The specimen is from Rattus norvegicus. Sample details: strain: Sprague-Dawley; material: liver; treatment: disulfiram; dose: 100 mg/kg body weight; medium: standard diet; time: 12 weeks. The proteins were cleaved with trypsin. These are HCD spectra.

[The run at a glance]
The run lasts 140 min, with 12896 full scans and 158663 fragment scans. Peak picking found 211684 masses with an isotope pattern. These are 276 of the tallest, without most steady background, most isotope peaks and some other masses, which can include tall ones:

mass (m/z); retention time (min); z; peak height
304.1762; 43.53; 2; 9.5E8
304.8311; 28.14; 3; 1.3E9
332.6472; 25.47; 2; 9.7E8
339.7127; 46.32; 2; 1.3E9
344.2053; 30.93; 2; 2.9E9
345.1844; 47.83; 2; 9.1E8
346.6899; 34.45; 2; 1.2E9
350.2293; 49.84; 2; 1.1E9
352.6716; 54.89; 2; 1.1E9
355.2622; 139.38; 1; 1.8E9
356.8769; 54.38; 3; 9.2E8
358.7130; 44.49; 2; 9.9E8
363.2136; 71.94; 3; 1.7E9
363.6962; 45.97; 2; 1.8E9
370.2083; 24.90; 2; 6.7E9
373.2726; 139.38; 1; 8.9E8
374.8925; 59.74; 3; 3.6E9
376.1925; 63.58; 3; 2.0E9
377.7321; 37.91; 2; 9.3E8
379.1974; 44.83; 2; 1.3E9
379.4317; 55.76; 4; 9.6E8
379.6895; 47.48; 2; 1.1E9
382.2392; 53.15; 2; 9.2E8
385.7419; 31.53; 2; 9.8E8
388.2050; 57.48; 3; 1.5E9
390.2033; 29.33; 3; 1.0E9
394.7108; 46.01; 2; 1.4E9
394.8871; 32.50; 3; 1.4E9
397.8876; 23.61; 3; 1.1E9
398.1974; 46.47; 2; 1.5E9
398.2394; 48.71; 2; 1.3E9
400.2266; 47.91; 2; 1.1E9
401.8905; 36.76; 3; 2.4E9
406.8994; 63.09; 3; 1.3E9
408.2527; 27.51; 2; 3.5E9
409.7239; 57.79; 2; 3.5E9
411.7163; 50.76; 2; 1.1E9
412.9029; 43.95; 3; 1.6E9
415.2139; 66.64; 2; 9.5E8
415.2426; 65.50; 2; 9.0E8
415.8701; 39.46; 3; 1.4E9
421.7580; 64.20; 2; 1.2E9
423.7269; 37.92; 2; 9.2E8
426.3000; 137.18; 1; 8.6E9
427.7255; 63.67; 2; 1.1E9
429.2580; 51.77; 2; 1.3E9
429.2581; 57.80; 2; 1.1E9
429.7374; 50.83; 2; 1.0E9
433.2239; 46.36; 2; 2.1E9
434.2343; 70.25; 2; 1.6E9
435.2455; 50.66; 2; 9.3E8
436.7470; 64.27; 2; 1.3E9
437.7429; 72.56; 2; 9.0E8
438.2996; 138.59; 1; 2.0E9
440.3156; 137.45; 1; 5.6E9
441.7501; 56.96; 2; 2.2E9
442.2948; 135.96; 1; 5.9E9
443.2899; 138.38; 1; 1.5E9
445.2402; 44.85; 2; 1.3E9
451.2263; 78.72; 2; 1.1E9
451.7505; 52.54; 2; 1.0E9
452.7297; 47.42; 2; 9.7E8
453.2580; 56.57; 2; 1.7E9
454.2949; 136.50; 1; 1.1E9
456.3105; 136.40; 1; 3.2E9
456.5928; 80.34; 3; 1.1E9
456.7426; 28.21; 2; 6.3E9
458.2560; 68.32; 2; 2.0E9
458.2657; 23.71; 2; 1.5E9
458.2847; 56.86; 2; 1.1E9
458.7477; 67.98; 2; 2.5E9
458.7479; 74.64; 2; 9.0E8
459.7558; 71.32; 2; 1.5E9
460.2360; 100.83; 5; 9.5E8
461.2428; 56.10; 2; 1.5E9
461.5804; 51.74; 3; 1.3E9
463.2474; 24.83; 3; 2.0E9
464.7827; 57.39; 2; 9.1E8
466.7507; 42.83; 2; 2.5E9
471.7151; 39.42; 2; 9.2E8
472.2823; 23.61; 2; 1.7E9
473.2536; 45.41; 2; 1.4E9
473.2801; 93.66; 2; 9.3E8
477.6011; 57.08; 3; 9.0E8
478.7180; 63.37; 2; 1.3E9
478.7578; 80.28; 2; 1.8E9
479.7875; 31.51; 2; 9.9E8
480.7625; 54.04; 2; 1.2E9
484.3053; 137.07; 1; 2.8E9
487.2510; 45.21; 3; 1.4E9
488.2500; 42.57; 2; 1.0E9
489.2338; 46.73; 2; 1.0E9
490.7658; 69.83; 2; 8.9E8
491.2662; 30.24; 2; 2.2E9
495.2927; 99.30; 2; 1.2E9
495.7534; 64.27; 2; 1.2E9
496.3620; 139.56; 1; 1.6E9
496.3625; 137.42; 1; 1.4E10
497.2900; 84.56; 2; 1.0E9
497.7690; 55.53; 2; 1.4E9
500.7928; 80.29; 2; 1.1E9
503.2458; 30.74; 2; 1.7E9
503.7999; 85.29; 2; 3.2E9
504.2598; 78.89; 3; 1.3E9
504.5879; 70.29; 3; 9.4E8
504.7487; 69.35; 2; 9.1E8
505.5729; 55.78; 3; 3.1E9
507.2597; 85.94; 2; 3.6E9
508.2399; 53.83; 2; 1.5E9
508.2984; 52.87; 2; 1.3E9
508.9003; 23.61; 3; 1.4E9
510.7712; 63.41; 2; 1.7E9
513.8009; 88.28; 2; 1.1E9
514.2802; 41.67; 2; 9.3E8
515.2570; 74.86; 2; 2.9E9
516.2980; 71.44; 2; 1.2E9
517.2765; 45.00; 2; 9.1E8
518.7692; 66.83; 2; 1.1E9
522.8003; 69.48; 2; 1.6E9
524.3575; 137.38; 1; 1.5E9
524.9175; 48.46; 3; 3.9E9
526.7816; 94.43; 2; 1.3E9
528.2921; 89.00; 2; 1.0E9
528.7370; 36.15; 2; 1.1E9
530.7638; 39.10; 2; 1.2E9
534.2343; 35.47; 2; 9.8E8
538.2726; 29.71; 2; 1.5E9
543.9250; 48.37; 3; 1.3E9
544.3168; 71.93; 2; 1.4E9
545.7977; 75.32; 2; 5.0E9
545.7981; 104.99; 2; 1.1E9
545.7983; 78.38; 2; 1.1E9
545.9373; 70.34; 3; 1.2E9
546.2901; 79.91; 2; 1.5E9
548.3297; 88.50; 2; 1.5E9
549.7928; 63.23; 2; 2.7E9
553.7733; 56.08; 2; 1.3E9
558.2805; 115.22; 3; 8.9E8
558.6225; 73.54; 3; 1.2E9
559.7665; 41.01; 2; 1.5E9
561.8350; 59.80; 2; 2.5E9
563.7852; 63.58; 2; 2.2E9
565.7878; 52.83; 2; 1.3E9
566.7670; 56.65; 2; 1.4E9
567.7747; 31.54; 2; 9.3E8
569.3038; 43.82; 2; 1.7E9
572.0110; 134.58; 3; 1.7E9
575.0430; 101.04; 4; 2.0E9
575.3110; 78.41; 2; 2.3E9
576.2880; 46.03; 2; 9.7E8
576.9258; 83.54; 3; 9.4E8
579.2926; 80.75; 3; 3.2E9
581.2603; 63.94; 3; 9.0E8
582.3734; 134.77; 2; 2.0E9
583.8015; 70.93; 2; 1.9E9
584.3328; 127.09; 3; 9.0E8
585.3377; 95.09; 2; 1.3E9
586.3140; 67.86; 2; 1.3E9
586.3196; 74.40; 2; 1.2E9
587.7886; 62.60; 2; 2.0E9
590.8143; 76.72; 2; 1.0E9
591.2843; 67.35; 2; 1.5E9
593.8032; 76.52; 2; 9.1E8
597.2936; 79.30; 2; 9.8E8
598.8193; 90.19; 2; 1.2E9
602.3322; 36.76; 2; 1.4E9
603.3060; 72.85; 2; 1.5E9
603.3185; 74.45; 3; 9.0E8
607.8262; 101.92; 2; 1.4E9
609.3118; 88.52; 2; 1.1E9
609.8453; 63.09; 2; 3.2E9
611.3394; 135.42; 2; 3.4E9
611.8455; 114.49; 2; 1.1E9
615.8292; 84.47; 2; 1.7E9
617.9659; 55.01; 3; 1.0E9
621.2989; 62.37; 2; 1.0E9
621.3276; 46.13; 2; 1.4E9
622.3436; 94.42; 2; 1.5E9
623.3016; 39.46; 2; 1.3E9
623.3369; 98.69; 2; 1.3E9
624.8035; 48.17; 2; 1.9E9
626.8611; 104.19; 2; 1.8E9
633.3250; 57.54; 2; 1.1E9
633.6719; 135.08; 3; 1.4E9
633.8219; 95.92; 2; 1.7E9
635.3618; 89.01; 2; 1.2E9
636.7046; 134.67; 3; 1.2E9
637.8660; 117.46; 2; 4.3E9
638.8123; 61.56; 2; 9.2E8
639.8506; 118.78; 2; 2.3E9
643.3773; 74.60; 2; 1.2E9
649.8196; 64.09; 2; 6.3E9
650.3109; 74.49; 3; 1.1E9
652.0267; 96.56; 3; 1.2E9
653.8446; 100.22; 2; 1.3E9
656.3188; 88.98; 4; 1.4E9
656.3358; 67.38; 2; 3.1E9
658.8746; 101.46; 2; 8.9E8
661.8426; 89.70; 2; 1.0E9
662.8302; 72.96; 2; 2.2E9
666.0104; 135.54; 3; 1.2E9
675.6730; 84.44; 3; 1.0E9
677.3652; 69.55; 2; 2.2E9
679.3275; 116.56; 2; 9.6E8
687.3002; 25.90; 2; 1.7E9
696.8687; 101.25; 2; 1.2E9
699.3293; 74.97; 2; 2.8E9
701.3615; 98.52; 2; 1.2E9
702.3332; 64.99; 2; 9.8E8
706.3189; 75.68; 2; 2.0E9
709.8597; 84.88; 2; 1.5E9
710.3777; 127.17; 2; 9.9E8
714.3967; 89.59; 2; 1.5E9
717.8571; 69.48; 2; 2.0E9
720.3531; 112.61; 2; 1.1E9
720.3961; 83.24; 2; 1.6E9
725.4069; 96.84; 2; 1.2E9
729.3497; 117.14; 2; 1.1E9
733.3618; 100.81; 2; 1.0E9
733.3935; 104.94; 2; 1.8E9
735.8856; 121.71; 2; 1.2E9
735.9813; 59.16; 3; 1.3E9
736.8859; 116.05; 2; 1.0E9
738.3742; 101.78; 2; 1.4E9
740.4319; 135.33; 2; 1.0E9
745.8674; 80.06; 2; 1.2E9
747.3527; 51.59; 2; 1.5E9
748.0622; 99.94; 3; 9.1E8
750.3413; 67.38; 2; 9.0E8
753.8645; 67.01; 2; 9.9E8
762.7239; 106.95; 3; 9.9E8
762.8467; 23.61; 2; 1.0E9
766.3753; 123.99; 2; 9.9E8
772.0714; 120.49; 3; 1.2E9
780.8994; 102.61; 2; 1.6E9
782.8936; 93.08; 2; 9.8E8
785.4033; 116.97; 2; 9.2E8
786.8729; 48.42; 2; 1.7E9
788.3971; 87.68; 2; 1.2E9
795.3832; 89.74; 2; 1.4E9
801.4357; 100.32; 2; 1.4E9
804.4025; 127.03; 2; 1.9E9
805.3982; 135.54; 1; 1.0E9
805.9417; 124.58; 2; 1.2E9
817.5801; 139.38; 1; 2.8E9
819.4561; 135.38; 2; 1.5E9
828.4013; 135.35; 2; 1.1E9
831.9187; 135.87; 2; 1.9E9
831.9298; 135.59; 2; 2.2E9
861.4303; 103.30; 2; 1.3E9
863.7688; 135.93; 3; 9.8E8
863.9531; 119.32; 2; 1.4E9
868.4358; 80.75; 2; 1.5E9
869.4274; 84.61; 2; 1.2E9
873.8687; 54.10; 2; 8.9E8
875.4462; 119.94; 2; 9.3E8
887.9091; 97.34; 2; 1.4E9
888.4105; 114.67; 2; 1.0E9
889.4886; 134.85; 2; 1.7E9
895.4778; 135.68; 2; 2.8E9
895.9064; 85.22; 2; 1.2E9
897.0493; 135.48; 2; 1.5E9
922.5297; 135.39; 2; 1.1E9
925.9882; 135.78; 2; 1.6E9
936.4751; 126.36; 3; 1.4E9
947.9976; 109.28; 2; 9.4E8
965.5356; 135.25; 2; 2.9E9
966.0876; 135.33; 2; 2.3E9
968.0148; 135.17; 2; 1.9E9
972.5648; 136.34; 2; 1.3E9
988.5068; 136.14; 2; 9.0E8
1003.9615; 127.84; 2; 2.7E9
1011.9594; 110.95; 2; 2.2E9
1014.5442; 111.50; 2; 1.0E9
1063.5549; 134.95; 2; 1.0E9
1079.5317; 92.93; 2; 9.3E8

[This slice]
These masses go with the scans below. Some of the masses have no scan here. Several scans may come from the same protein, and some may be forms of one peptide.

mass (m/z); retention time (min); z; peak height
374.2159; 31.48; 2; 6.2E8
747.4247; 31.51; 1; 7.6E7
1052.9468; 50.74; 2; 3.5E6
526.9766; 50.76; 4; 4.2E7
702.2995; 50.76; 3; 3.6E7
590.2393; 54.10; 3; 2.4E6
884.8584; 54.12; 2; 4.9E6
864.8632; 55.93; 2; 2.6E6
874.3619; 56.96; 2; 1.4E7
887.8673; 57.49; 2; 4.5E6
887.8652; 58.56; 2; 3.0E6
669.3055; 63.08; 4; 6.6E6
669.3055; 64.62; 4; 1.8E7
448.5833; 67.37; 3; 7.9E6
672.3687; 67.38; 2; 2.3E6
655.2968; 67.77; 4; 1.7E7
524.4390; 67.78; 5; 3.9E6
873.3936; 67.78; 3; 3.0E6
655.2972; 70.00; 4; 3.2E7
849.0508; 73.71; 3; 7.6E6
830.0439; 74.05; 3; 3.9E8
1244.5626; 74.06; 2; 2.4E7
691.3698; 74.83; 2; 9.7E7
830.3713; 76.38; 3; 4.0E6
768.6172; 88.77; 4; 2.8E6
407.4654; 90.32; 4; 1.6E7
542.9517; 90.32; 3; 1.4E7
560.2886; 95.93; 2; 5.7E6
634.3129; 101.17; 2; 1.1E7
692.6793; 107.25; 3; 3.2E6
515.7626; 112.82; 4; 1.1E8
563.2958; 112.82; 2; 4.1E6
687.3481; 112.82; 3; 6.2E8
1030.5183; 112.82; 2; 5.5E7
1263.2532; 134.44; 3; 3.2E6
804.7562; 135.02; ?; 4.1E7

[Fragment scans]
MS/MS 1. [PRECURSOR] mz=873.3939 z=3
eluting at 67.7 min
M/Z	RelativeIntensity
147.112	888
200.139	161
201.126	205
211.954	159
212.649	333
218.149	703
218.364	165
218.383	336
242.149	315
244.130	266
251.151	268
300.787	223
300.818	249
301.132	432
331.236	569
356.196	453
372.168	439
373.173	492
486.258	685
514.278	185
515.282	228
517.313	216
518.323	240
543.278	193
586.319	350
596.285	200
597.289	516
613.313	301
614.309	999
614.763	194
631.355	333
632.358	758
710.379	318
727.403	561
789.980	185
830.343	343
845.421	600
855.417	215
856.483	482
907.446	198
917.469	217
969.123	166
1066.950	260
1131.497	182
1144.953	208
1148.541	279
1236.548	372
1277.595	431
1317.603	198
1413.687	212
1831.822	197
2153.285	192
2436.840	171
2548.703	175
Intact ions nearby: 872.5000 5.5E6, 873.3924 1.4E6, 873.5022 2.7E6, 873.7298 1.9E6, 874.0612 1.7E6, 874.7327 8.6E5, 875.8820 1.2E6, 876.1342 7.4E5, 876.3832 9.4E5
Best candidate: IN(+0.98)KEC(+57.02)C(+57.02)HGDLLEC(+57.02)ADDRAELAK
Assignment confidence: 0.85
Alternative assignments: none
From: Albumin (Alb, P02770)
Peaks accounted for:
y1+: 147.112
y2+: 218.149
y3+: 331.236
y8+: 917.469
y10+: 1148.541
y11+: 1277.595
y18++: 1066.950
y19++: 1131.497
b4+: 486.258
b10++: 614.763
b21++: 1236.548
y2-H2O+: 200.139
y5-NH3+: 514.278
a2+: 201.126
internal-N(+0.98)KE: 373.173

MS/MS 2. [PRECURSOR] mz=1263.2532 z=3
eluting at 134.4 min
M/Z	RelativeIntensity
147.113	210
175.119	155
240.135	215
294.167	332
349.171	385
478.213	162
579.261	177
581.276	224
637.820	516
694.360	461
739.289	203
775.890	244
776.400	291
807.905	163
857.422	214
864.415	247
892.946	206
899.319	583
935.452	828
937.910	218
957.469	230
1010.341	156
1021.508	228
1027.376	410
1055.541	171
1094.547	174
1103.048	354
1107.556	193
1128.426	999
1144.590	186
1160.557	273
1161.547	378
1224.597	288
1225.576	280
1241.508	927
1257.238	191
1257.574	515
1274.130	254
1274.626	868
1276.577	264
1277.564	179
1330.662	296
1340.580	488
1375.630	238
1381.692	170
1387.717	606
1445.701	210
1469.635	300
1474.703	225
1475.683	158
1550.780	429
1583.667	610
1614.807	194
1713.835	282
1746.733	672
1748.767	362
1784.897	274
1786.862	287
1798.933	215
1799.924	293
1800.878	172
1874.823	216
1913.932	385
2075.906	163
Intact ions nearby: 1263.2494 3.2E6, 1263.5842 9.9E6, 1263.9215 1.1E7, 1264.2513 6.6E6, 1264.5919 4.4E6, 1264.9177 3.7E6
Best candidate: RHPYFYAPELLYYAEKYNEVLTQC(+57.02)C(+57.02)TESDK
Assignment confidence: 0.99
Alternative assignments: none
From: Albumin (Alb, P02770)
Peaks accounted for:
y1+: 147.113
y3+: 349.171
y4+: 478.213
y5+: 579.261
y6+: 739.289
y7+: 899.319
y8+: 1027.376
y9+: 1128.426
y10+: 1241.508
y11+: 1340.580
y12+: 1469.635
y13+: 1583.667
y14+: 1746.733
y15+: 1874.823
y15++: 937.910
y20++: 1257.574
b2+: 294.167
b6+: 864.415
b7+: 935.452
b9+: 1161.547
b9++: 581.276
b10+: 1274.626
b10++: 637.820
b11+: 1387.717
b11++: 694.360
b12+: 1550.780
b12++: 775.890
b13+: 1713.835
b13++: 857.422
b14+: 1784.897
b14++: 892.946
b15+: 1913.932
b15++: 957.469
b16++: 1021.508
b17++: 1103.048
b19++: 1224.597
b20++: 1274.130
b21++: 1330.662
y8-NH3+: 1010.341
prec-H2O+++: 1257.238

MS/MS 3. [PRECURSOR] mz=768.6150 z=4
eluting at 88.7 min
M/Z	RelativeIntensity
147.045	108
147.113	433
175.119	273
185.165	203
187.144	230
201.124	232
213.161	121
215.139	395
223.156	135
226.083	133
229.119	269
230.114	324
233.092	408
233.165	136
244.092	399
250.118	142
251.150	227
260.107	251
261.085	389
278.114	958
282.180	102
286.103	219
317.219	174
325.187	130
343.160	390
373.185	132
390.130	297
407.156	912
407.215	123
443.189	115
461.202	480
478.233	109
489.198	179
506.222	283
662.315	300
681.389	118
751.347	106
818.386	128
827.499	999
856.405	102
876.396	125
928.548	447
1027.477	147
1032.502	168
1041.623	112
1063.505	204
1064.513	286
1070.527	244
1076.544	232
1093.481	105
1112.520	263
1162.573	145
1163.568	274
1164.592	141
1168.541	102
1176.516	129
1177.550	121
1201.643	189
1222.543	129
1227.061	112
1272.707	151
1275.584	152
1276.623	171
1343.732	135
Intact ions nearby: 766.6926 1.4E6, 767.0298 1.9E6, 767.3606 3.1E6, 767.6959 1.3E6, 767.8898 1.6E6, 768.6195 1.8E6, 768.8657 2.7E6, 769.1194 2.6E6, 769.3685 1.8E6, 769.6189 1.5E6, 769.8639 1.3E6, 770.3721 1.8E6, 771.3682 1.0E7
Best candidate: YNEVLTQC(+57.02)C(+57.02)TESDKAAC(+57.02)LTPK(+57.02)LDAVK
Assignment confidence: 0.65
Alternative assignments: none
From: Albumin (Alb, P02770), if the peptide is right
Peaks accounted for:
y1+: 147.113
y3+: 317.219
y7+: 827.499
y8+: 928.548
y9+: 1041.623
y10+: 1201.643
y11+: 1272.707
y12+: 1343.732
y18++: 1032.502
y19++: 1112.520
y21++: 1227.061
y21+++: 818.386
b2+: 278.114
b3+: 407.156
b4+: 506.222
b2-H2O+: 260.107
b2-NH3+: 261.085
b3-NH3+: 390.130
b4-NH3+: 489.198
a2+: 250.118
internal-VL-CO: 185.165
internal-LT-CO: 187.144
internal-EV-CO: 201.124
internal-VL: 213.161
internal-LT: 215.139
internal-NE-H2O: 226.083
internal-EV: 229.119
internal-TQ: 230.114
internal-NE: 244.092
internal-NEV: 343.160
internal-PK(+57.02)LDAV: 681.389

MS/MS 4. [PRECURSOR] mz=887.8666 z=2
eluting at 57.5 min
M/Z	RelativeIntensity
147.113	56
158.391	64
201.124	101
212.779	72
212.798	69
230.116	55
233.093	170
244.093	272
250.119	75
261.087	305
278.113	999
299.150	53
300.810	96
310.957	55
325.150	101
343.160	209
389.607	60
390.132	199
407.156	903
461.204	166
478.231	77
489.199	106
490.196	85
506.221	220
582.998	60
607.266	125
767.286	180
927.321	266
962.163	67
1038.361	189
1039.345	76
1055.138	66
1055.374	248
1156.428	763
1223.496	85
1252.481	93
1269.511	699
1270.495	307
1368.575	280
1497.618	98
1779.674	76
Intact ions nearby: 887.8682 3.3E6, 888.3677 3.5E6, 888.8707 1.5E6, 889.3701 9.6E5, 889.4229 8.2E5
Best candidate: YNEVLTQC(+57.02)C(+57.02)TES(+27.99)DK
Assignment confidence: 0.50
Alternative assignments: YNEVLTQC(+57.02)C(+57.02)T(+27.99)ESDK 0.35
The peaks do not settle the modification site.
From: Albumin (Alb, P02770)
Peaks accounted for (first sequence):
y1+: 147.113
y5+: 607.266
y6+: 767.286
y7+: 927.321
y8+: 1055.374
y9+: 1156.428
y11+: 1368.575
y12+: 1497.618
b2+: 278.113
b3+: 407.156
b4+: 506.221
b10+: 1269.511
y8-NH3+: 1038.361
b2-NH3+: 261.087
b3-NH3+: 390.132
b4-NH3+: 489.199
b10-NH3+: 1252.481
a2+: 250.119
a4+: 478.231
internal-NE: 244.093
internal-NEV-H2O: 325.150
internal-NEV: 343.160

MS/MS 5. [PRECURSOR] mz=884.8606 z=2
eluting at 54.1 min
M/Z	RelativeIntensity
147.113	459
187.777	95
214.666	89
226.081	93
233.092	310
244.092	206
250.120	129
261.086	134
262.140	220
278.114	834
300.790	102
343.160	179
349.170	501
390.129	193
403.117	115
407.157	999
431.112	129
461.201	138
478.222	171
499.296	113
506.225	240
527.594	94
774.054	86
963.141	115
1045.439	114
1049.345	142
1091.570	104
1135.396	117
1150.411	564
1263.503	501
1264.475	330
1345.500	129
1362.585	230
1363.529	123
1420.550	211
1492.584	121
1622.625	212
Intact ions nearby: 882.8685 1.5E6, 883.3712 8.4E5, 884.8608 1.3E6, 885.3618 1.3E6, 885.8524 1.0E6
Best candidate: YNEVLTQC(+57.02)C(+57.02)TESDK with a sodium ion in place of a proton (+21.982 Da) (unlocalised)
Assignment confidence: 0.90
Alternative assignments: none
From: Albumin (Alb, P02770)
Peaks accounted for:
y1+: 147.113
y2+: 262.140
y3+: 349.170
y9+: 1150.411
y10+: 1263.503
b2+: 278.114
b3+: 407.157
b4+: 506.225
b11+: 1420.550
b13+: 1622.625
b2-NH3+: 261.086
b3-NH3+: 390.129
a2+: 250.120
internal-NE-H2O: 226.081
internal-NE: 244.092
internal-NEV: 343.160

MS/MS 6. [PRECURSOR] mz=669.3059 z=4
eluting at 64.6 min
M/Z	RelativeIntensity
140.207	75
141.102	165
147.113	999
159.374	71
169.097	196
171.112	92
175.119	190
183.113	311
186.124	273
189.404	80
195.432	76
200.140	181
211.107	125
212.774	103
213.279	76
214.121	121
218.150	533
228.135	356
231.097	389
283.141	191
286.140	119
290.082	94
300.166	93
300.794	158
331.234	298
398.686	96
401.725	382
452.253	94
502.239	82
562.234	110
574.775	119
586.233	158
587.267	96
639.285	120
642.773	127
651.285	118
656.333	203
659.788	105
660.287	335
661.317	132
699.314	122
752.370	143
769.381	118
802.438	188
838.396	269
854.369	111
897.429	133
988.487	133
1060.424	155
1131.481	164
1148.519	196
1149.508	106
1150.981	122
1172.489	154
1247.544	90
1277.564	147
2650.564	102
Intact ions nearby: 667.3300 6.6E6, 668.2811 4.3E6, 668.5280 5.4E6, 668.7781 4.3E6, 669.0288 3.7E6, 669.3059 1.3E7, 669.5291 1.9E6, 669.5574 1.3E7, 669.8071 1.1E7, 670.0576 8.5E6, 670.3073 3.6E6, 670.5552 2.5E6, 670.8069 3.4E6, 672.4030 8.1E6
Compared with scan 1, this peptide measures about 56.03 Da heavier. Shared peaks include that scan's y1+, y2+, y3+, y10+ and y19++. Shifted by that mass, divided by the ion's charge: scan 1's b10++ to 642.773.
Best candidate: INK(+57.02)EC(+57.02)C(+57.02)HGDLLEC(+57.02)ADDRAELAK
Assignment confidence: 0.70
Alternative assignments: INKEC(+57.02)C(+57.02)H(+57.02)GDLLEC(+57.02)ADDRAELAK 0.15
The peaks do not settle the modification site.
From: Albumin (Alb, P02770)
Peaks accounted for (first sequence):
y1+: 147.113
y2+: 218.150
y3+: 331.234
y7+: 802.438
y7++: 401.725
y9+: 988.487
y10+: 1148.519
y10++: 574.775
y11+: 1277.564
y11++: 639.285
y13++: 752.370
y15++: 838.396
y19++: 1131.481
y21+++: 854.369
b2+: 228.135
b9++: 586.233
b10++: 642.773
b11++: 699.314
b19++: 1172.489
b2-NH3+: 211.107
a2+: 200.140
internal-GDL: 286.140
internal-EC(+57.02): 290.082
internal-NK(+57.02): 300.166

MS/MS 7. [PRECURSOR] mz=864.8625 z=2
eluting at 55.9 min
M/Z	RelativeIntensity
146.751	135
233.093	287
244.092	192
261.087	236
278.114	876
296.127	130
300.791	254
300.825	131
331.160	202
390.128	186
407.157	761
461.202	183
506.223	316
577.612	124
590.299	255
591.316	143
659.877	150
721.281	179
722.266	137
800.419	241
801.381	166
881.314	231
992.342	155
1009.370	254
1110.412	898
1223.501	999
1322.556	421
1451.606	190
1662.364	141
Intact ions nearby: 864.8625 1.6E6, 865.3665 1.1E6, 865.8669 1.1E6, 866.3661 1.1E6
Against scan 5, the neutral mass is about 40.00 Da lighter. Shared peaks include that scan's b2+, b3+ and b4+. Moved by the same mass: that scan's y9+ to 1110.412, y10+ to 1223.501.
Best candidate: YNEVLTQC(+57.02)C(+57.02)TESD(-18.01)K
Assignment confidence: 0.60
Alternative assignments: YNEVLTQC(+57.02)C(+57.02)TES(-18.01)DK 0.25
The peaks do not settle the modification site.
From: Albumin (Alb, P02770)
Peaks accounted for (first sequence):
y3+: 331.160
y6+: 721.281
y7+: 881.314
y8+: 1009.370
y9+: 1110.412
y10+: 1223.501
y11+: 1322.556
y12+: 1451.606
b2+: 278.114
b3+: 407.157
b4+: 506.223
y8-NH3+: 992.342
b2-NH3+: 261.087
b3-NH3+: 390.128
internal-NE: 244.092

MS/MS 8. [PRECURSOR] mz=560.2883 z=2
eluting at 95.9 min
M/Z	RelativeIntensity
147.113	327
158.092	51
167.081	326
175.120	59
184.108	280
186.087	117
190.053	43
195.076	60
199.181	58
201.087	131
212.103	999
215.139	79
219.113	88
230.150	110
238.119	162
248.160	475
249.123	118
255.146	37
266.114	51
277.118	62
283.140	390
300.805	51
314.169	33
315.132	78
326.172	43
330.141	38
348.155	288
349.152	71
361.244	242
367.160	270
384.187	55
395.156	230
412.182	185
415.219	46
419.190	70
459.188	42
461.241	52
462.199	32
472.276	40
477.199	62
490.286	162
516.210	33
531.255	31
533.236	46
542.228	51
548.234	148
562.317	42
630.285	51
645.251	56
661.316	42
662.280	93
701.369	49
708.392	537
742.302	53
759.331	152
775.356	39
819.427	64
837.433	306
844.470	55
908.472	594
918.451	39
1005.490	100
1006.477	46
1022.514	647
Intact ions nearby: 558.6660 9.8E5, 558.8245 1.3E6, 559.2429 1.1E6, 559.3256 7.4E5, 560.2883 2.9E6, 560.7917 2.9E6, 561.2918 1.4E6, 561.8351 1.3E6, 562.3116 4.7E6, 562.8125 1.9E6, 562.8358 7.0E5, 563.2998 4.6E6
Best candidate: PNAEFAEITK
Assignment confidence: 0.99
Alternative assignments: none
From: Albumin (Alb, P02770)
Peaks accounted for:
y1+: 147.113
y2+: 248.160
y3+: 361.244
y4+: 490.286
y6+: 708.392
y7+: 837.433
y8+: 908.472
y9+: 1022.514
b2+: 212.103
b3+: 283.140
b4+: 412.182
b6+: 630.285
b7+: 759.331
y2-H2O+: 230.150
y4-H2O+: 472.276
y7-H2O+: 819.427
y9-NH3+: 1005.490
b2-NH3+: 195.076
b3-NH3+: 266.114
b4-NH3+: 395.156
b5-NH3+: 542.228
b7-NH3+: 742.302
a2+: 184.108
a3+: 255.146
a4+: 384.187
internal-NA-CO: 158.092
internal-NA: 186.087
internal-AE: 201.087
internal-IT: 215.139
internal-FA: 219.113
internal-EF-CO: 249.123
internal-EF: 277.118
internal-AEI: 314.169
internal-NAE: 315.132
internal-AEF: 348.155
internal-AEIT: 415.219
internal-AEFA: 419.190
internal-FAEI: 461.241
internal-NAEF: 462.199
internal-EFAE: 477.199

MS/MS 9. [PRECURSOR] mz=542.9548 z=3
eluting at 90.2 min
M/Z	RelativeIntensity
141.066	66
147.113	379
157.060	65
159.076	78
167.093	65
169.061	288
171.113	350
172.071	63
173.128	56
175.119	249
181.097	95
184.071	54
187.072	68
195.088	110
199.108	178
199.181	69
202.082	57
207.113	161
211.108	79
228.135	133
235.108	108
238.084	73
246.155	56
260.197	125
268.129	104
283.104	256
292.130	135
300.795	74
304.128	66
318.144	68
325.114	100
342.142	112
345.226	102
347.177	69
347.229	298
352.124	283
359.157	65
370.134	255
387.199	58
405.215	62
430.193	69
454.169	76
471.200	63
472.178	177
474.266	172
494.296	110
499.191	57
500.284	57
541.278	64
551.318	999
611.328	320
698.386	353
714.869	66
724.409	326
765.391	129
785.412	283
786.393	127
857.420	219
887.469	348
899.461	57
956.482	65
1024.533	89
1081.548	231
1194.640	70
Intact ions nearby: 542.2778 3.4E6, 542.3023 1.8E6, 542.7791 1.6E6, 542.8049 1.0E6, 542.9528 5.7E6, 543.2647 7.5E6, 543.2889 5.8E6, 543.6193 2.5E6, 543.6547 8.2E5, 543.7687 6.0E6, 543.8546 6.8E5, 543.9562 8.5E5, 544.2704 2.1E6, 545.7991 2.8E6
Best candidate: PTSFLGHYLHEVAR
Assignment confidence: 0.90
Alternative assignments: none
From: Albumin (Alb, P02770)
Peaks accounted for:
y1+: 175.119
y2+: 246.155
y3+: 345.226
y4+: 474.266
y5+: 611.328
y6+: 724.409
y7+: 887.469
y8+: 1024.533
y9+: 1081.548
y9++: 541.278
y10+: 1194.640
y12++: 714.869
y13++: 765.391
b2+: 199.108
b2-H2O+: 181.097
b3-H2O+: 268.129
a2+: 171.113
internal-SFLG: 405.215

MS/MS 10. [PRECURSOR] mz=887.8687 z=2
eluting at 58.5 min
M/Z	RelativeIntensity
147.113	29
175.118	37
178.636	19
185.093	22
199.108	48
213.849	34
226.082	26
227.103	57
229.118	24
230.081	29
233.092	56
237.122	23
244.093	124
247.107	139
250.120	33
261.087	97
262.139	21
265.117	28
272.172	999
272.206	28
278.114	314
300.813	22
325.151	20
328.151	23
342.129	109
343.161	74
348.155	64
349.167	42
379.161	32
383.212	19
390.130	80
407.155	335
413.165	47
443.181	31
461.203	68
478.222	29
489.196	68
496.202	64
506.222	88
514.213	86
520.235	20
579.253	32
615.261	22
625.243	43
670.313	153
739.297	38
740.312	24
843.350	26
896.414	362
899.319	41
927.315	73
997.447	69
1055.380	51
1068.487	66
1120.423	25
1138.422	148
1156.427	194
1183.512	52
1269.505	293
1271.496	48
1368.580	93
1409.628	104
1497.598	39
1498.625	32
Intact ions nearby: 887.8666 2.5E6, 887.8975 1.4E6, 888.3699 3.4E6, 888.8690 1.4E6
Best candidate: YNEVLT(+27.99)QC(+57.02)C(+57.02)TESDK
Assignment confidence: 0.35
Alternative assignments: YNEVLTQC(+57.02)C(+57.02)T(+27.99)ESDK 0.30
The peaks do not settle the modification site.
From: Albumin (Alb, P02770), if the peptide is right
Peaks accounted for (first sequence):
y1+: 147.113
y2+: 262.139
y3+: 349.167
y4+: 478.222
y5+: 579.253
y6+: 739.297
y7+: 899.319
y9+: 1156.427
y10+: 1269.505
y11+: 1368.580
y12+: 1497.598
b2+: 278.114
b3+: 407.155
b4+: 506.222
y9-H2O+: 1138.422
y12-H2O++: 740.312
b2-NH3+: 261.087
b3-NH3+: 390.130
b4-NH3+: 489.196
a2+: 250.120
a3+: 379.161
internal-NEV-H2O: 325.151
internal-NEV: 343.161

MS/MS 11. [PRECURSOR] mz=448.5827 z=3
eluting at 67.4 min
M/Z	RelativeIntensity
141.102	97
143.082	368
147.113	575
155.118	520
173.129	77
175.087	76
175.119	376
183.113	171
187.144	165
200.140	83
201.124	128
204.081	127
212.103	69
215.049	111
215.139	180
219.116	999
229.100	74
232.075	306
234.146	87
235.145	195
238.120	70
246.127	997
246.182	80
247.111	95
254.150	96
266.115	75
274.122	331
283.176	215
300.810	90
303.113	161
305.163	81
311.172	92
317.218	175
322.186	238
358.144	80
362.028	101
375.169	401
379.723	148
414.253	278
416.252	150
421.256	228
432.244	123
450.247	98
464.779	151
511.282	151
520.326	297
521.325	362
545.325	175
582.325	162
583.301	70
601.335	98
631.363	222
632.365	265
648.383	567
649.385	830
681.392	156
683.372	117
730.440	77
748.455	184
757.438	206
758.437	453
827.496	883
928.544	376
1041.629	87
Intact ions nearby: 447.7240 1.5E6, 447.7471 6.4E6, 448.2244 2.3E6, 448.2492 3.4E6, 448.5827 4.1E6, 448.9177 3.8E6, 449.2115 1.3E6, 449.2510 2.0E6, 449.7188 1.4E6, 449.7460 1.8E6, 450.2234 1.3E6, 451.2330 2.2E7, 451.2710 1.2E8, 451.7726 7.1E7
Best candidate: AAC(+57.02)LTPK(+57.02)LDAVK
Assignment confidence: 0.90
Alternative assignments: none
From: Albumin (Alb, P02770)
Peaks accounted for:
y1+: 147.113
y2+: 246.182
y3+: 317.218
y4+: 432.244
y5+: 545.325
y6+: 730.440
y7+: 827.496
y7++: 414.253
y8+: 928.544
y8++: 464.779
y9+: 1041.629
y9++: 521.325
y10++: 601.335
b2+: 143.082
b3+: 303.113
internal-C(+57.02)LT: 375.169
internal-PK(+57.02)LDA: 582.325
internal-PK(+57.02)LDAV: 681.392

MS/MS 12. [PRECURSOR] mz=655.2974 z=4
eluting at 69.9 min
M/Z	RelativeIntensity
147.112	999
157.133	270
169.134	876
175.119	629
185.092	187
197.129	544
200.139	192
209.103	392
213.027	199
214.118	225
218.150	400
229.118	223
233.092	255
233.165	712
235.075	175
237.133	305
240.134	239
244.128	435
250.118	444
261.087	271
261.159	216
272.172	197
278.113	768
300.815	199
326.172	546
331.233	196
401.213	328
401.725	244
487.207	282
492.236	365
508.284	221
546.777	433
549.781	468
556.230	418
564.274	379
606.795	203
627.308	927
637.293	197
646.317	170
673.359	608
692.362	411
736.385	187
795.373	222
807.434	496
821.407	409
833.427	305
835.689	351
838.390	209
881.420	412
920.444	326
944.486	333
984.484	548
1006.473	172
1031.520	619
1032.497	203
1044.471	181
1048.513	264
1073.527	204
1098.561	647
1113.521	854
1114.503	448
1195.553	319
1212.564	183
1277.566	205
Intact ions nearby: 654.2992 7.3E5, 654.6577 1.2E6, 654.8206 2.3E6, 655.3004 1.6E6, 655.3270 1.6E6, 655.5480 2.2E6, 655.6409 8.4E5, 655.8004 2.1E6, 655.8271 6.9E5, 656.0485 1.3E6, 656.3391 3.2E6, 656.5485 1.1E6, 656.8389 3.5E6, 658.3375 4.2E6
The same neutral mass as scan 1, in a different charge state, but 2 min later. Recurring here: that scan's y1+, y2+ and y3+.
Best candidate: IN(+0.98)KEC(+57.02)C(+57.02)HGDLLEC(+57.02)ADDRAELAK
Assignment confidence: 0.80
Alternative assignments: none
From: Albumin (Alb, P02770), if the peptide is right
Peaks accounted for:
y1+: 147.112
y2+: 218.150
y3+: 331.233
y7++: 401.725
y11+: 1277.566
y15++: 838.390
y20++: 1195.553
y21+++: 835.689
b2+: 229.118
y2-H2O+: 200.139

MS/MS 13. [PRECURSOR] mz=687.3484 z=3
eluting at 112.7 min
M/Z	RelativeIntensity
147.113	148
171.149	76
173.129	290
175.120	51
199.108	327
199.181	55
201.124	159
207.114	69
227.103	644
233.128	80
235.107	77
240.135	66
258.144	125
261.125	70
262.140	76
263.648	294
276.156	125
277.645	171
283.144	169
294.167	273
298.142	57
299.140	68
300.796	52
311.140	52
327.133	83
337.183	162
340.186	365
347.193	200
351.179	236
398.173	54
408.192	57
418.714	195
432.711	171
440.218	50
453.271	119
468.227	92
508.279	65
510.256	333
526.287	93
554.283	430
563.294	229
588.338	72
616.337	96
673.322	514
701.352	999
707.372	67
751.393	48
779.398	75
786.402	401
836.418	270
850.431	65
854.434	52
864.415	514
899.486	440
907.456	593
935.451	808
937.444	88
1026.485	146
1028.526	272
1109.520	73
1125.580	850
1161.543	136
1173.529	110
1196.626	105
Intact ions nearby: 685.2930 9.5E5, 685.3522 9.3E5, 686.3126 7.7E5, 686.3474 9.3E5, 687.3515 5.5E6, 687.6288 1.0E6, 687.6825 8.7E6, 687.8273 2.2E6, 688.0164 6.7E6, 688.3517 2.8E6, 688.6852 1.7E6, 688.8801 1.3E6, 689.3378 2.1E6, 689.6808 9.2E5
Relative to scan 2, this peptide measures about 1727.71 Da lighter. The peaks in common include scan 2's b2+, b6+, b7+, b9+ and y1+.
Best candidate: RHPYFYAPELLYYAEK
Assignment confidence: 0.99
Alternative assignments: none
From: Albumin (Alb, P02770)
Peaks accounted for:
y1+: 147.113
y2+: 276.156
y3+: 347.193
y4+: 510.256
y5+: 673.322
y6+: 786.402
y7+: 899.486
y8+: 1028.526
y9+: 1125.580
y9++: 563.294
y10+: 1196.626
b2+: 294.167
b4+: 554.283
b4++: 277.645
b5+: 701.352
b5++: 351.179
b6+: 864.415
b6++: 432.711
b7+: 935.451
b7++: 468.227
b9+: 1161.543
y2-H2O+: 258.144
a4+: 526.287
a6+: 836.418
a7+: 907.456
internal-PE-CO: 199.108
internal-YA-CO: 207.114
internal-PE: 227.103
internal-PY-CO: 233.128
internal-YA: 235.107
internal-PY: 261.125
internal-YF-CO: 283.144
internal-APE: 298.142
internal-YY-CO: 299.140
internal-YF: 311.140
internal-YY: 327.133
internal-PEL: 340.186
internal-YYA: 398.173
internal-PYF: 408.192
internal-LYY: 440.218
internal-PELL: 453.271
internal-PELLY: 616.337
internal-PELLYY: 779.398
Further peaks fit a co-eluting peptide: TVM(+15.99)GDFAQFVDK (2+), giving b2+ 201.124, y2+ 262.140, y4+ 508.279, y6+ 707.372, y9+ 1026.485, y10+ 1173.529

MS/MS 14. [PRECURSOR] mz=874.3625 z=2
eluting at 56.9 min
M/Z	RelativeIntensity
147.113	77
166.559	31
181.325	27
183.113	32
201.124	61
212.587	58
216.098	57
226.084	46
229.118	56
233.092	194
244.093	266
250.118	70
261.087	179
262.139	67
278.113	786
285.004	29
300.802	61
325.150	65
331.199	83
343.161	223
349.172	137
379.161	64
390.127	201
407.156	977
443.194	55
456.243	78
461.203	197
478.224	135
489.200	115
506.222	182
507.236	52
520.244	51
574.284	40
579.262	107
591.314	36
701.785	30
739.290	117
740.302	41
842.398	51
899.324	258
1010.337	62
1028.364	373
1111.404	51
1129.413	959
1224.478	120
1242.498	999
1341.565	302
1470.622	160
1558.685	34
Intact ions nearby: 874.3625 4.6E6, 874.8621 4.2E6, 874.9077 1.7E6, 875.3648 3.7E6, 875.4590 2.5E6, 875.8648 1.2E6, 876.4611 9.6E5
Against scan 5, this peptide measures about 21.00 Da lighter. The peaks in common include that scan's b2+, b3+, b4+, y1+, y2+ and y3+. Shifted by that mass: that scan's y9+ to 1129.413, y10+ to 1242.498.
Best candidate: YNEVLTQ(+0.98)C(+57.02)C(+57.02)TESDK
Assignment confidence: 0.99
Alternative assignments: none
From: Albumin (Alb, P02770)
Peaks accounted for:
y1+: 147.113
y2+: 262.139
y3+: 349.172
y5+: 579.262
y6+: 739.290
y7+: 899.324
y8+: 1028.364
y9+: 1129.413
y10+: 1242.498
y11+: 1341.565
b2+: 278.113
b3+: 407.156
b4+: 506.222
y9-H2O+: 1111.404
y10-H2O+: 1224.478
b2-NH3+: 261.087
b3-NH3+: 390.127
b4-NH3+: 489.200
a2+: 250.118
a3+: 379.161
internal-EV-CO: 201.124
internal-NE-CO: 216.098
internal-NE-H2O: 226.084
internal-EV: 229.118
internal-NE: 244.093
internal-NEV-H2O: 325.150
internal-NEV: 343.161
internal-NEVL: 456.243

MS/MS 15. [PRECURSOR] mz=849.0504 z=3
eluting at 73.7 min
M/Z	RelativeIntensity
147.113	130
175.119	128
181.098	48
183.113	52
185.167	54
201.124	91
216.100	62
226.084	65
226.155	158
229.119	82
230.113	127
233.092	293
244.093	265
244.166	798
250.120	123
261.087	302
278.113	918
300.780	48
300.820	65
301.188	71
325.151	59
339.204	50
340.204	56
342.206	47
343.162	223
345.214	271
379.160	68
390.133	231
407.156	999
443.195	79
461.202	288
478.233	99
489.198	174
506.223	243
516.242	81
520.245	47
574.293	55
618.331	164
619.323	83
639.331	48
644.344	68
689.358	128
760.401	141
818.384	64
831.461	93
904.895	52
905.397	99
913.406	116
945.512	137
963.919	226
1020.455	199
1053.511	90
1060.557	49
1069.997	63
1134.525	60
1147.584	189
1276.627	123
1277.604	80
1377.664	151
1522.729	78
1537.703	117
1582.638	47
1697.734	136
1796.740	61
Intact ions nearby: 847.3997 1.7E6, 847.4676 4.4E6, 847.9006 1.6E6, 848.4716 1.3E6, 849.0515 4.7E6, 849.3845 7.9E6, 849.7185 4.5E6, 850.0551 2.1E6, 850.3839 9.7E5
Compared with scan 5, this peptide measures about 776.42 Da heavier. Shared peaks include that scan's b2+, b3+, b4+ and y1+.
Best candidate: YNEVLTQC(+57.02)C(+57.02)TESDK(+57.02)AAC(+57.02)LTPK
Assignment confidence: 0.90
Alternative assignments: none
From: Albumin (Alb, P02770)
Peaks accounted for:
y1+: 147.113
y2+: 244.166
y3+: 345.214
y5+: 618.331
y6+: 689.358
y7+: 760.401
y8+: 945.512
y9+: 1060.557
y10+: 1147.584
y10++: 574.293
y11+: 1276.627
y12+: 1377.664
y13+: 1537.703
y14+: 1697.734
y15++: 913.406
y16++: 963.919
y17++: 1020.455
y18++: 1069.997
y19++: 1134.525
b2+: 278.113
b3+: 407.156
b4+: 506.223
y2-H2O+: 226.155
y15-NH3++: 904.895
b2-NH3+: 261.087
b3-NH3+: 390.133
b4-NH3+: 489.198
b13-H2O+: 1582.638
a2+: 250.120
a3+: 379.160
a4+: 478.233
internal-EV-CO: 201.124
internal-NE-CO: 216.100
internal-NE-H2O: 226.084
internal-EV: 229.119
internal-TQ: 230.113
internal-NE: 244.093
internal-NEV-H2O: 325.151
internal-NEV: 343.162
y15-NH3++ isotope: 905.397

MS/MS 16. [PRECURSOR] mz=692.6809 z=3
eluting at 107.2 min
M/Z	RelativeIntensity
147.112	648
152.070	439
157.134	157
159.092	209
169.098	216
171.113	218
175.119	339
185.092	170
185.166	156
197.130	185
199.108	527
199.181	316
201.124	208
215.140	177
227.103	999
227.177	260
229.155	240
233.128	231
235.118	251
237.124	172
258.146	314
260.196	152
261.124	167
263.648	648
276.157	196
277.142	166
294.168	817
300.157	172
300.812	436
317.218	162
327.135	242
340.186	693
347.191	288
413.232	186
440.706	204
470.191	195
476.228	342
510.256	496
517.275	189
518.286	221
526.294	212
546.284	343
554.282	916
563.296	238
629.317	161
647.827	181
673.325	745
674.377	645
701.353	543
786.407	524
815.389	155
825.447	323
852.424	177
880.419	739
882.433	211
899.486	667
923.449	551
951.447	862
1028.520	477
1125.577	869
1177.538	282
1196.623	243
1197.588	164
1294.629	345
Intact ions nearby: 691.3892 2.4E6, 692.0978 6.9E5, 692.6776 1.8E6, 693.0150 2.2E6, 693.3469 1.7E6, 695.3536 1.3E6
Best candidate: none found

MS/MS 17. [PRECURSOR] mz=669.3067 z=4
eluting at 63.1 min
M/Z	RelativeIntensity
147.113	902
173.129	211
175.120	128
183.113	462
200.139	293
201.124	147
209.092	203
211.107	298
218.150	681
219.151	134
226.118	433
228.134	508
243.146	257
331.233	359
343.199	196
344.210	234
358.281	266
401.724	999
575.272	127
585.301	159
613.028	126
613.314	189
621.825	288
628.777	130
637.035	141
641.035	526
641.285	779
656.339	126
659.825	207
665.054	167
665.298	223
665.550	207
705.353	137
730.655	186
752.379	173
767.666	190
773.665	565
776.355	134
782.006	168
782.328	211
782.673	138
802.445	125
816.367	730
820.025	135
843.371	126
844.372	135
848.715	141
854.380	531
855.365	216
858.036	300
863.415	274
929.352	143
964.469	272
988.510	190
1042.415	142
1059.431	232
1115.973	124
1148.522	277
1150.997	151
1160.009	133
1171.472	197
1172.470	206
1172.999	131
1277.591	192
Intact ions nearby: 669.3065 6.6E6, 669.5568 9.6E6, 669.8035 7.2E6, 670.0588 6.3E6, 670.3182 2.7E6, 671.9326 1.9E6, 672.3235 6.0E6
Best candidate: INKEC(+57.02)C(+57.02)H(+57.02)GDLLEC(+57.02)ADDRAELAK
Assignment confidence: 0.45
Alternative assignments: INK(+57.02)EC(+57.02)C(+57.02)HGDLLEC(+57.02)ADDRAELAK 0.25
The peaks do not settle the modification site.
From: Albumin (Alb, P02770), if the peptide is right
Peaks accounted for (first sequence):
y1+: 147.113
y2+: 218.150
y3+: 331.233
y6++: 344.210
y7+: 802.445
y7++: 401.724
y9+: 988.510
y10+: 1148.522
y11+: 1277.591
y13++: 752.379
y18+++: 730.655
y19++: 1160.009
y19+++: 773.665
y20+++: 816.367
y21+++: 854.380
y21++++: 641.035
b2+: 228.134
b9+: 1171.472
b19+++: 782.006
b21+++: 843.371
y2-NH3+: 201.124
y19-H2O++: 1150.997
b2-NH3+: 211.107
a2+: 200.139
prec-NH3++++: 665.054
internal-NK: 243.146
y2+ isotope: 219.151
y21++++ isotope: 641.285
b9+ isotope: 1172.470

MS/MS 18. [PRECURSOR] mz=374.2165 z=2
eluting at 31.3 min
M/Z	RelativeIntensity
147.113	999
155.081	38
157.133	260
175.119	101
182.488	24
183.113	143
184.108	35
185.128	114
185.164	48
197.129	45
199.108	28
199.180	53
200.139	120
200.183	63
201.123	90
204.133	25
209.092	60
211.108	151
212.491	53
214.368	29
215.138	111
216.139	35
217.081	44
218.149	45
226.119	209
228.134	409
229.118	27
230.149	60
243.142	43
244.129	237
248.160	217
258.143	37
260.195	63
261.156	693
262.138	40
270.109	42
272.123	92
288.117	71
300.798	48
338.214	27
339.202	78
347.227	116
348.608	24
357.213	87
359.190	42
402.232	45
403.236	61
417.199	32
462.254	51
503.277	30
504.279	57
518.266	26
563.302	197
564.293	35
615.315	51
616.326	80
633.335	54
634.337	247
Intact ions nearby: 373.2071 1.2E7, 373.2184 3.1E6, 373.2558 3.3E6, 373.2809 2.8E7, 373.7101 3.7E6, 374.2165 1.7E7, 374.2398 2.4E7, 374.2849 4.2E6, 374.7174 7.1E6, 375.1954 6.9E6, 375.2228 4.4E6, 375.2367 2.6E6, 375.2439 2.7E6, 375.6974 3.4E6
Best candidate: LATDVTK
Assignment confidence: 0.98
Alternative assignments: none
From: Albumin (Alb, P02770)
Peaks accounted for:
y1+: 147.113
y2+: 248.160
y3+: 347.227
y4+: 462.254
y5+: 563.302
y6+: 634.337
b2+: 185.128
y2-H2O+: 230.149
y6-H2O+: 616.326
a2+: 157.133
internal-ATD-H2O: 270.109
internal-ATD: 288.117
internal-TDVT: 417.199

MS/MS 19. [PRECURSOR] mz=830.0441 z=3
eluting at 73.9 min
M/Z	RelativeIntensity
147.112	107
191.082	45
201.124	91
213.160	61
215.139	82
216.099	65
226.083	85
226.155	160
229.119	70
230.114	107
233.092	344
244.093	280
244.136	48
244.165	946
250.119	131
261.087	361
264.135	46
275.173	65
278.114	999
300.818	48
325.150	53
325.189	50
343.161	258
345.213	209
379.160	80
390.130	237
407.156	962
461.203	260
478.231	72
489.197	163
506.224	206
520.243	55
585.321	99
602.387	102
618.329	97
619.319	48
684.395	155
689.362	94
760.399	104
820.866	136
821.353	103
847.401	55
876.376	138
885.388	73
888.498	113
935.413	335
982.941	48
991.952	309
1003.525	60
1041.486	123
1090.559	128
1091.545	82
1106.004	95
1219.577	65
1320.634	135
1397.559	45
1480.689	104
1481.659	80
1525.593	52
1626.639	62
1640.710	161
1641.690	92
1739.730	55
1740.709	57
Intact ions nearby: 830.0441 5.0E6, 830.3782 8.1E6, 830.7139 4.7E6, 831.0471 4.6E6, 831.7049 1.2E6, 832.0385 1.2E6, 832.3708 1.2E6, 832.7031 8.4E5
Against scan 15, the neutral mass is about 57.02 Da lighter. The peaks in common include scan 15's b3+, b4+, y1+, y2+, y3+, y5+, y6+ and y7+. Moved by the same mass: scan 15's y8+ to 888.498, y9+ to 1003.525, y10+ to 1090.559, y12+ to 1320.634, y13+ to 1480.689.
Best candidate: YNEVLTQC(+57.02)C(+57.02)TESDKAAC(+57.02)LTPK
Assignment confidence: 0.99
Alternative assignments: none
From: Albumin (Alb, P02770)
Peaks accounted for:
y1+: 147.112
y2+: 244.165
y3+: 345.213
y5+: 618.329
y6+: 689.362
y7+: 760.399
y8+: 888.498
y9+: 1003.525
y10+: 1090.559
y12+: 1320.634
y13+: 1480.689
y14+: 1640.710
y14++: 820.866
y16++: 935.413
y17++: 991.952
y18++: 1041.486
y19++: 1106.004
b2+: 278.114
b3+: 407.156
b4+: 506.224
y2-H2O+: 226.155
y15-NH3++: 876.376
y17-H2O++: 982.941
b2-NH3+: 261.087
b3-NH3+: 390.130
b4-NH3+: 489.197
a2+: 250.119
a3+: 379.160
a4+: 478.231
internal-EV-CO: 201.124
internal-VL: 213.160
internal-LT: 215.139
internal-NE-CO: 216.099
internal-NE-H2O: 226.083
internal-EV: 229.119
internal-TQ: 230.114
internal-NE: 244.093
internal-NEV-H2O: 325.150
internal-NEV: 343.161

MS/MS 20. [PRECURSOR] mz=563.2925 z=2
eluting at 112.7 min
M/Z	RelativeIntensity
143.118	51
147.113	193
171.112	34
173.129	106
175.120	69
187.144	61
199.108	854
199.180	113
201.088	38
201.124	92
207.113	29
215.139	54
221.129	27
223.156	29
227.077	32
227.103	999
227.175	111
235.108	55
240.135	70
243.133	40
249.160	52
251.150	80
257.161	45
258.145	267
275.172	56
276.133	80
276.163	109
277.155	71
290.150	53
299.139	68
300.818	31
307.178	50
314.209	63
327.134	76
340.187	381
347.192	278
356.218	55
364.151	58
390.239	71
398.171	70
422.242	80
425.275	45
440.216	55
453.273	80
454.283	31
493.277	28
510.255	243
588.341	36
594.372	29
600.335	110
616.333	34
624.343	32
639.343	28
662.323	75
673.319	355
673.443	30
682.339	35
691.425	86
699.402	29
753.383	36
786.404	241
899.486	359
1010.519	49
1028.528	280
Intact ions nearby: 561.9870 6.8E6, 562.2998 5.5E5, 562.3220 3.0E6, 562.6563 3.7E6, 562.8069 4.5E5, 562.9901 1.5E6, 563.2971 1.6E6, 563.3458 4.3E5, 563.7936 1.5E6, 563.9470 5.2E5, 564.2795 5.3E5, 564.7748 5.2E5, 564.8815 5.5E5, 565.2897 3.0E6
Against scan 13, this peptide measures about 934.45 Da lighter. The two peak together, so the shorter may have broken off the longer in the ion source. The peaks in common include that scan's y1+, y3+, y4+, y5+, y6+, y7+ and y8+.
Best candidate: PELLYYAEK
Assignment confidence: 0.99
Alternative assignments: none
From: Albumin (Alb, P02770)
Peaks accounted for:
y1+: 147.113
y3+: 347.192
y4+: 510.255
y5+: 673.319
y6+: 786.404
y7+: 899.486
y8+: 1028.528
b2+: 227.103
b3+: 340.187
b4+: 453.273
b5+: 616.333
y2-H2O+: 258.145
y8-H2O+: 1010.519
a2+: 199.108
a4+: 425.275
a5+: 588.341
internal-LL-CO: 199.180
internal-AE: 201.088
internal-YA-CO: 207.113
internal-EL-CO: 215.139
internal-LL: 227.175
internal-YA: 235.108
internal-EL: 243.133
internal-LY-CO: 249.160
internal-LY: 277.155
internal-YY-CO: 299.139
internal-YY: 327.134
internal-ELL: 356.218
internal-YAE: 364.151
internal-LLY: 390.239
internal-YYA: 398.171
internal-LYY: 440.216

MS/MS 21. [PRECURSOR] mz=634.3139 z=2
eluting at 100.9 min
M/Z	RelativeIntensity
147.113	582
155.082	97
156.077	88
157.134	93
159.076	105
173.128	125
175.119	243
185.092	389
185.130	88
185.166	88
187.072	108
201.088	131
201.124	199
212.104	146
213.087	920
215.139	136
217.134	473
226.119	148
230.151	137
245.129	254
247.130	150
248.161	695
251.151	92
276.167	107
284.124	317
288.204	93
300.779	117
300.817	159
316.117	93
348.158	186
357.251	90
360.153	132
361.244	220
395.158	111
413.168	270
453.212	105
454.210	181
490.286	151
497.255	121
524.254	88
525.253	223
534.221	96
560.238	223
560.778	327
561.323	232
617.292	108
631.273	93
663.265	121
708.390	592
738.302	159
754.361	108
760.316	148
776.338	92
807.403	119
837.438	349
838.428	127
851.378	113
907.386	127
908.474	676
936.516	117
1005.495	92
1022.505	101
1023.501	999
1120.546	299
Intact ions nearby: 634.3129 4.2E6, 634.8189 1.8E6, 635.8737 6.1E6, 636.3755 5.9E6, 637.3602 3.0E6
Relative to scan 8, this peptide measures about 148.05 Da heavier. Recurring here: that scan's y1+, y2+, y3+, y4+, y6+, y7+ and y8+. Moved by the same mass: scan 8's b2+ to 360.153 (b3+ here), b4+ to 560.238 (b5+ here), b7+ to 907.386 (b8+ here).
Best candidate: FPN(+0.98)AEFAEITK
Assignment confidence: 0.99
Alternative assignments: none
From: Albumin (Alb, P02770)
Peaks accounted for:
y1+: 147.113
y2+: 248.161
y3+: 361.244
y4+: 490.286
y5+: 561.323
y6+: 708.390
y7+: 837.438
y8+: 908.474
y9+: 1023.501
y10+: 1120.546
y10++: 560.778
b2+: 245.129
b3+: 360.153
b5+: 560.238
b8+: 907.386
y2-H2O+: 230.151
y9-H2O+: 1005.495
a2+: 217.134
internal-N(+0.98)A-CO: 159.076
internal-PN(+0.98)-CO: 185.092
internal-N(+0.98)A: 187.072
internal-AE: 201.088
internal-PN(+0.98): 213.087
internal-IT: 215.139
internal-PN(+0.98)A: 284.124
internal-AEF: 348.158
internal-PN(+0.98)AE: 413.168
internal-PN(+0.98)AEFA: 631.273

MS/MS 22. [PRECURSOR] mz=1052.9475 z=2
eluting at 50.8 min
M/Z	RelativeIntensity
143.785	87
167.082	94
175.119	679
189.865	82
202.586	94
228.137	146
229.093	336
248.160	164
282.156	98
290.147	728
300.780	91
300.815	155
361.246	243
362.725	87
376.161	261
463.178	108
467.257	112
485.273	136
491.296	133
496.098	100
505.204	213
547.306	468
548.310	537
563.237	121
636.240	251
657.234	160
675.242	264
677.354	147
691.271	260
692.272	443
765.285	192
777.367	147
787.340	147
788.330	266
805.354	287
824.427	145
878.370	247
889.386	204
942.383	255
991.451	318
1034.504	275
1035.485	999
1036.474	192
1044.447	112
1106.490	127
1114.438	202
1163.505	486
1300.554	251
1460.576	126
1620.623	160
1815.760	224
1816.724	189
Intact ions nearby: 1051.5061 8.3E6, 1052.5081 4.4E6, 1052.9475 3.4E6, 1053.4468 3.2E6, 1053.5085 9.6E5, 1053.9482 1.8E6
Best candidate: INKEC(+57.02)C(+57.02)HGDLLEC(+57.02)ADDR
Assignment confidence: 0.99
Alternative assignments: none
From: Albumin (Alb, P02770)
Peaks accounted for:
y1+: 175.119
y2+: 290.147
y5+: 636.240
y6+: 765.285
y7+: 878.370
y8+: 991.451
y9+: 1106.490
y10+: 1163.505
y11+: 1300.554
y12+: 1460.576
y13+: 1620.623
b2+: 228.137
b4+: 485.273
b7+: 942.383
b9+: 1114.438
b15+: 1815.760
b4-H2O+: 467.257
prec-NH3++: 1044.447

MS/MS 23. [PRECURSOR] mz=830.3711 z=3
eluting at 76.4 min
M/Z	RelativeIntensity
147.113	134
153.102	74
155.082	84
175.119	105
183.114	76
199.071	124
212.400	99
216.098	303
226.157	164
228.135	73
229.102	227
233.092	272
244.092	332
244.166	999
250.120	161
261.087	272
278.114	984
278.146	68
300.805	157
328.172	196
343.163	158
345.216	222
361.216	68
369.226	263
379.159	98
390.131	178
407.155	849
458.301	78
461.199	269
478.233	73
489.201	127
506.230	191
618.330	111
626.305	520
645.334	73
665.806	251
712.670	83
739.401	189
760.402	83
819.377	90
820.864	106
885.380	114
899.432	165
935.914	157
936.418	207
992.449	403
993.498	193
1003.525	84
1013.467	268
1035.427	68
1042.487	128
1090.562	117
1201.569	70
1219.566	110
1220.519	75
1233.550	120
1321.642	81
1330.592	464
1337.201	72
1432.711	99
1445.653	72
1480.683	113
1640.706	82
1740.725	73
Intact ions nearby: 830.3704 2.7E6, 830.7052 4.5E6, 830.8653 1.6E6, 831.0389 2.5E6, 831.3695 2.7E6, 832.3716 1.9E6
Relative to scan 19, the neutral mass is about 0.98 Da heavier. The peaks in common include scan 19's y3+, y5+, y7+, y9+, y10+, y13+, y14+ and y14++. Shifted by that mass, divided by the ion's charge: scan 19's y16++ to 935.914, y17++ to 992.449.
Best candidate: YNEVLTQ(+0.98)C(+57.02)C(+57.02)TESDKAAC(+57.02)LTPK
Assignment confidence: 0.99
Alternative assignments: none
From: Albumin (Alb, P02770)
Peaks accounted for:
y1+: 147.113
y2+: 244.166
y3+: 345.216
y4+: 458.301
y5+: 618.330
y7+: 760.402
y9+: 1003.525
y10+: 1090.562
y13+: 1480.683
y14+: 1640.706
y14++: 820.864
y15++: 885.380
y16++: 935.914
y17++: 992.449
b2+: 278.114
b3+: 407.155
b4+: 506.230
y2-H2O+: 226.157
b2-NH3+: 261.087
b3-NH3+: 390.131
b4-NH3+: 489.201
a2+: 250.120
a3+: 379.159
a4+: 478.233
internal-NE-CO: 216.098
internal-NE: 244.092
internal-NEV: 343.163
y16++ isotope: 936.418

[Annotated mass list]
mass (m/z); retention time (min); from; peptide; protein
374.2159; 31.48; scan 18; LATDVTK; Alb
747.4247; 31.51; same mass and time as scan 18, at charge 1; LATDVTK; Alb
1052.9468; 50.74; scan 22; INKEC(+57.02)C(+57.02)HGDLLEC(+57.02)ADDR; Alb
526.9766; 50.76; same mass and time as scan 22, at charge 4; INKEC(+57.02)C(+57.02)HGDLLEC(+57.02)ADDR; Alb
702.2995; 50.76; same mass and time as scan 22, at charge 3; INKEC(+57.02)C(+57.02)HGDLLEC(+57.02)ADDR; Alb
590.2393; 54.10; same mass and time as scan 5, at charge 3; YNEVLTQC(+57.02)C(+57.02)TESDK with a sodium ion in place of a proton (+21.982 Da); the site is not settled; Alb
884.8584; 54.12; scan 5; YNEVLTQC(+57.02)C(+57.02)TESDK plus a sodium ion in place of a proton (+21.982 Da), site not determined; Alb
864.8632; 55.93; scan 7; YNEVLTQC(+57.02)C(+57.02)TESD(-18.01)K (site uncertain); Alb
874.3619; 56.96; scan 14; YNEVLTQ(+0.98)C(+57.02)C(+57.02)TESDK; Alb
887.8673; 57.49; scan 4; YNEVLTQC(+57.02)C(+57.02)TES(+27.99)DK (site uncertain); Alb
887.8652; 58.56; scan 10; YNEVLT(+27.99)QC(+57.02)C(+57.02)TESDK (only a guess); Alb, if the peptide is right
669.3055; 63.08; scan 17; INKEC(+57.02)C(+57.02)H(+57.02)GDLLEC(+57.02)ADDRAELAK (only a guess); Alb, if the peptide is right
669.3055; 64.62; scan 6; INK(+57.02)EC(+57.02)C(+57.02)HGDLLEC(+57.02)ADDRAELAK (site uncertain); Alb
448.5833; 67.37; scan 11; AAC(+57.02)LTPK(+57.02)LDAVK; Alb
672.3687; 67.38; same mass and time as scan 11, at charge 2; AAC(+57.02)LTPK(+57.02)LDAVK; Alb
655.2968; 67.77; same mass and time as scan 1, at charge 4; IN(+0.98)KEC(+57.02)C(+57.02)HGDLLEC(+57.02)ADDRAELAK; Alb
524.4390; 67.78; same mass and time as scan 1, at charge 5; IN(+0.98)KEC(+57.02)C(+57.02)HGDLLEC(+57.02)ADDRAELAK; Alb
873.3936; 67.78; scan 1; IN(+0.98)KEC(+57.02)C(+57.02)HGDLLEC(+57.02)ADDRAELAK; Alb
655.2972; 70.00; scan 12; IN(+0.98)KEC(+57.02)C(+57.02)HGDLLEC(+57.02)ADDRAELAK (uncertain); Alb, if the peptide is right
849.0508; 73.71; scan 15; YNEVLTQC(+57.02)C(+57.02)TESDK(+57.02)AAC(+57.02)LTPK; Alb
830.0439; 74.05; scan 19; YNEVLTQC(+57.02)C(+57.02)TESDKAAC(+57.02)LTPK; Alb
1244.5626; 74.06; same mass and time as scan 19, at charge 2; YNEVLTQC(+57.02)C(+57.02)TESDKAAC(+57.02)LTPK; Alb
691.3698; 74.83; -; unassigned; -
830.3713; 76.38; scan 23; YNEVLTQ(+0.98)C(+57.02)C(+57.02)TESDKAAC(+57.02)LTPK; Alb
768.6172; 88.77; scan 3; YNEVLTQC(+57.02)C(+57.02)TESDKAAC(+57.02)LTPK(+57.02)LDAVK (uncertain); Alb, if the peptide is right
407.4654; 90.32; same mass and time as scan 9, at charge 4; PTSFLGHYLHEVAR; Alb
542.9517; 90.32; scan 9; PTSFLGHYLHEVAR; Alb
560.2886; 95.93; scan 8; PNAEFAEITK; Alb
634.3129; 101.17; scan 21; FPN(+0.98)AEFAEITK; Alb
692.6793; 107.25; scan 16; unassigned; -
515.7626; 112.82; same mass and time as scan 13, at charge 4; RHPYFYAPELLYYAEK; Alb
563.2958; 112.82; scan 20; PELLYYAEK; Alb
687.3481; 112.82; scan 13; RHPYFYAPELLYYAEK; Alb
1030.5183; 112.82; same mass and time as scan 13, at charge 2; RHPYFYAPELLYYAEK; Alb
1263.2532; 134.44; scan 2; RHPYFYAPELLYYAEKYNEVLTQC(+57.02)C(+57.02)TESDK; Alb
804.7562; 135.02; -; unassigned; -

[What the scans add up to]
- Scans 1, 2, 4, 5, 6, 7, 8, 9, 11, 13, 14, 15, 18, 19, 20, 21, 22 and 23: 12 peptides of Albumin (Alb, P02770). These scans cover residues 155-210 and 247-286 of its 608 residues. Scans 3, 10, 12 and 17 may belong here too.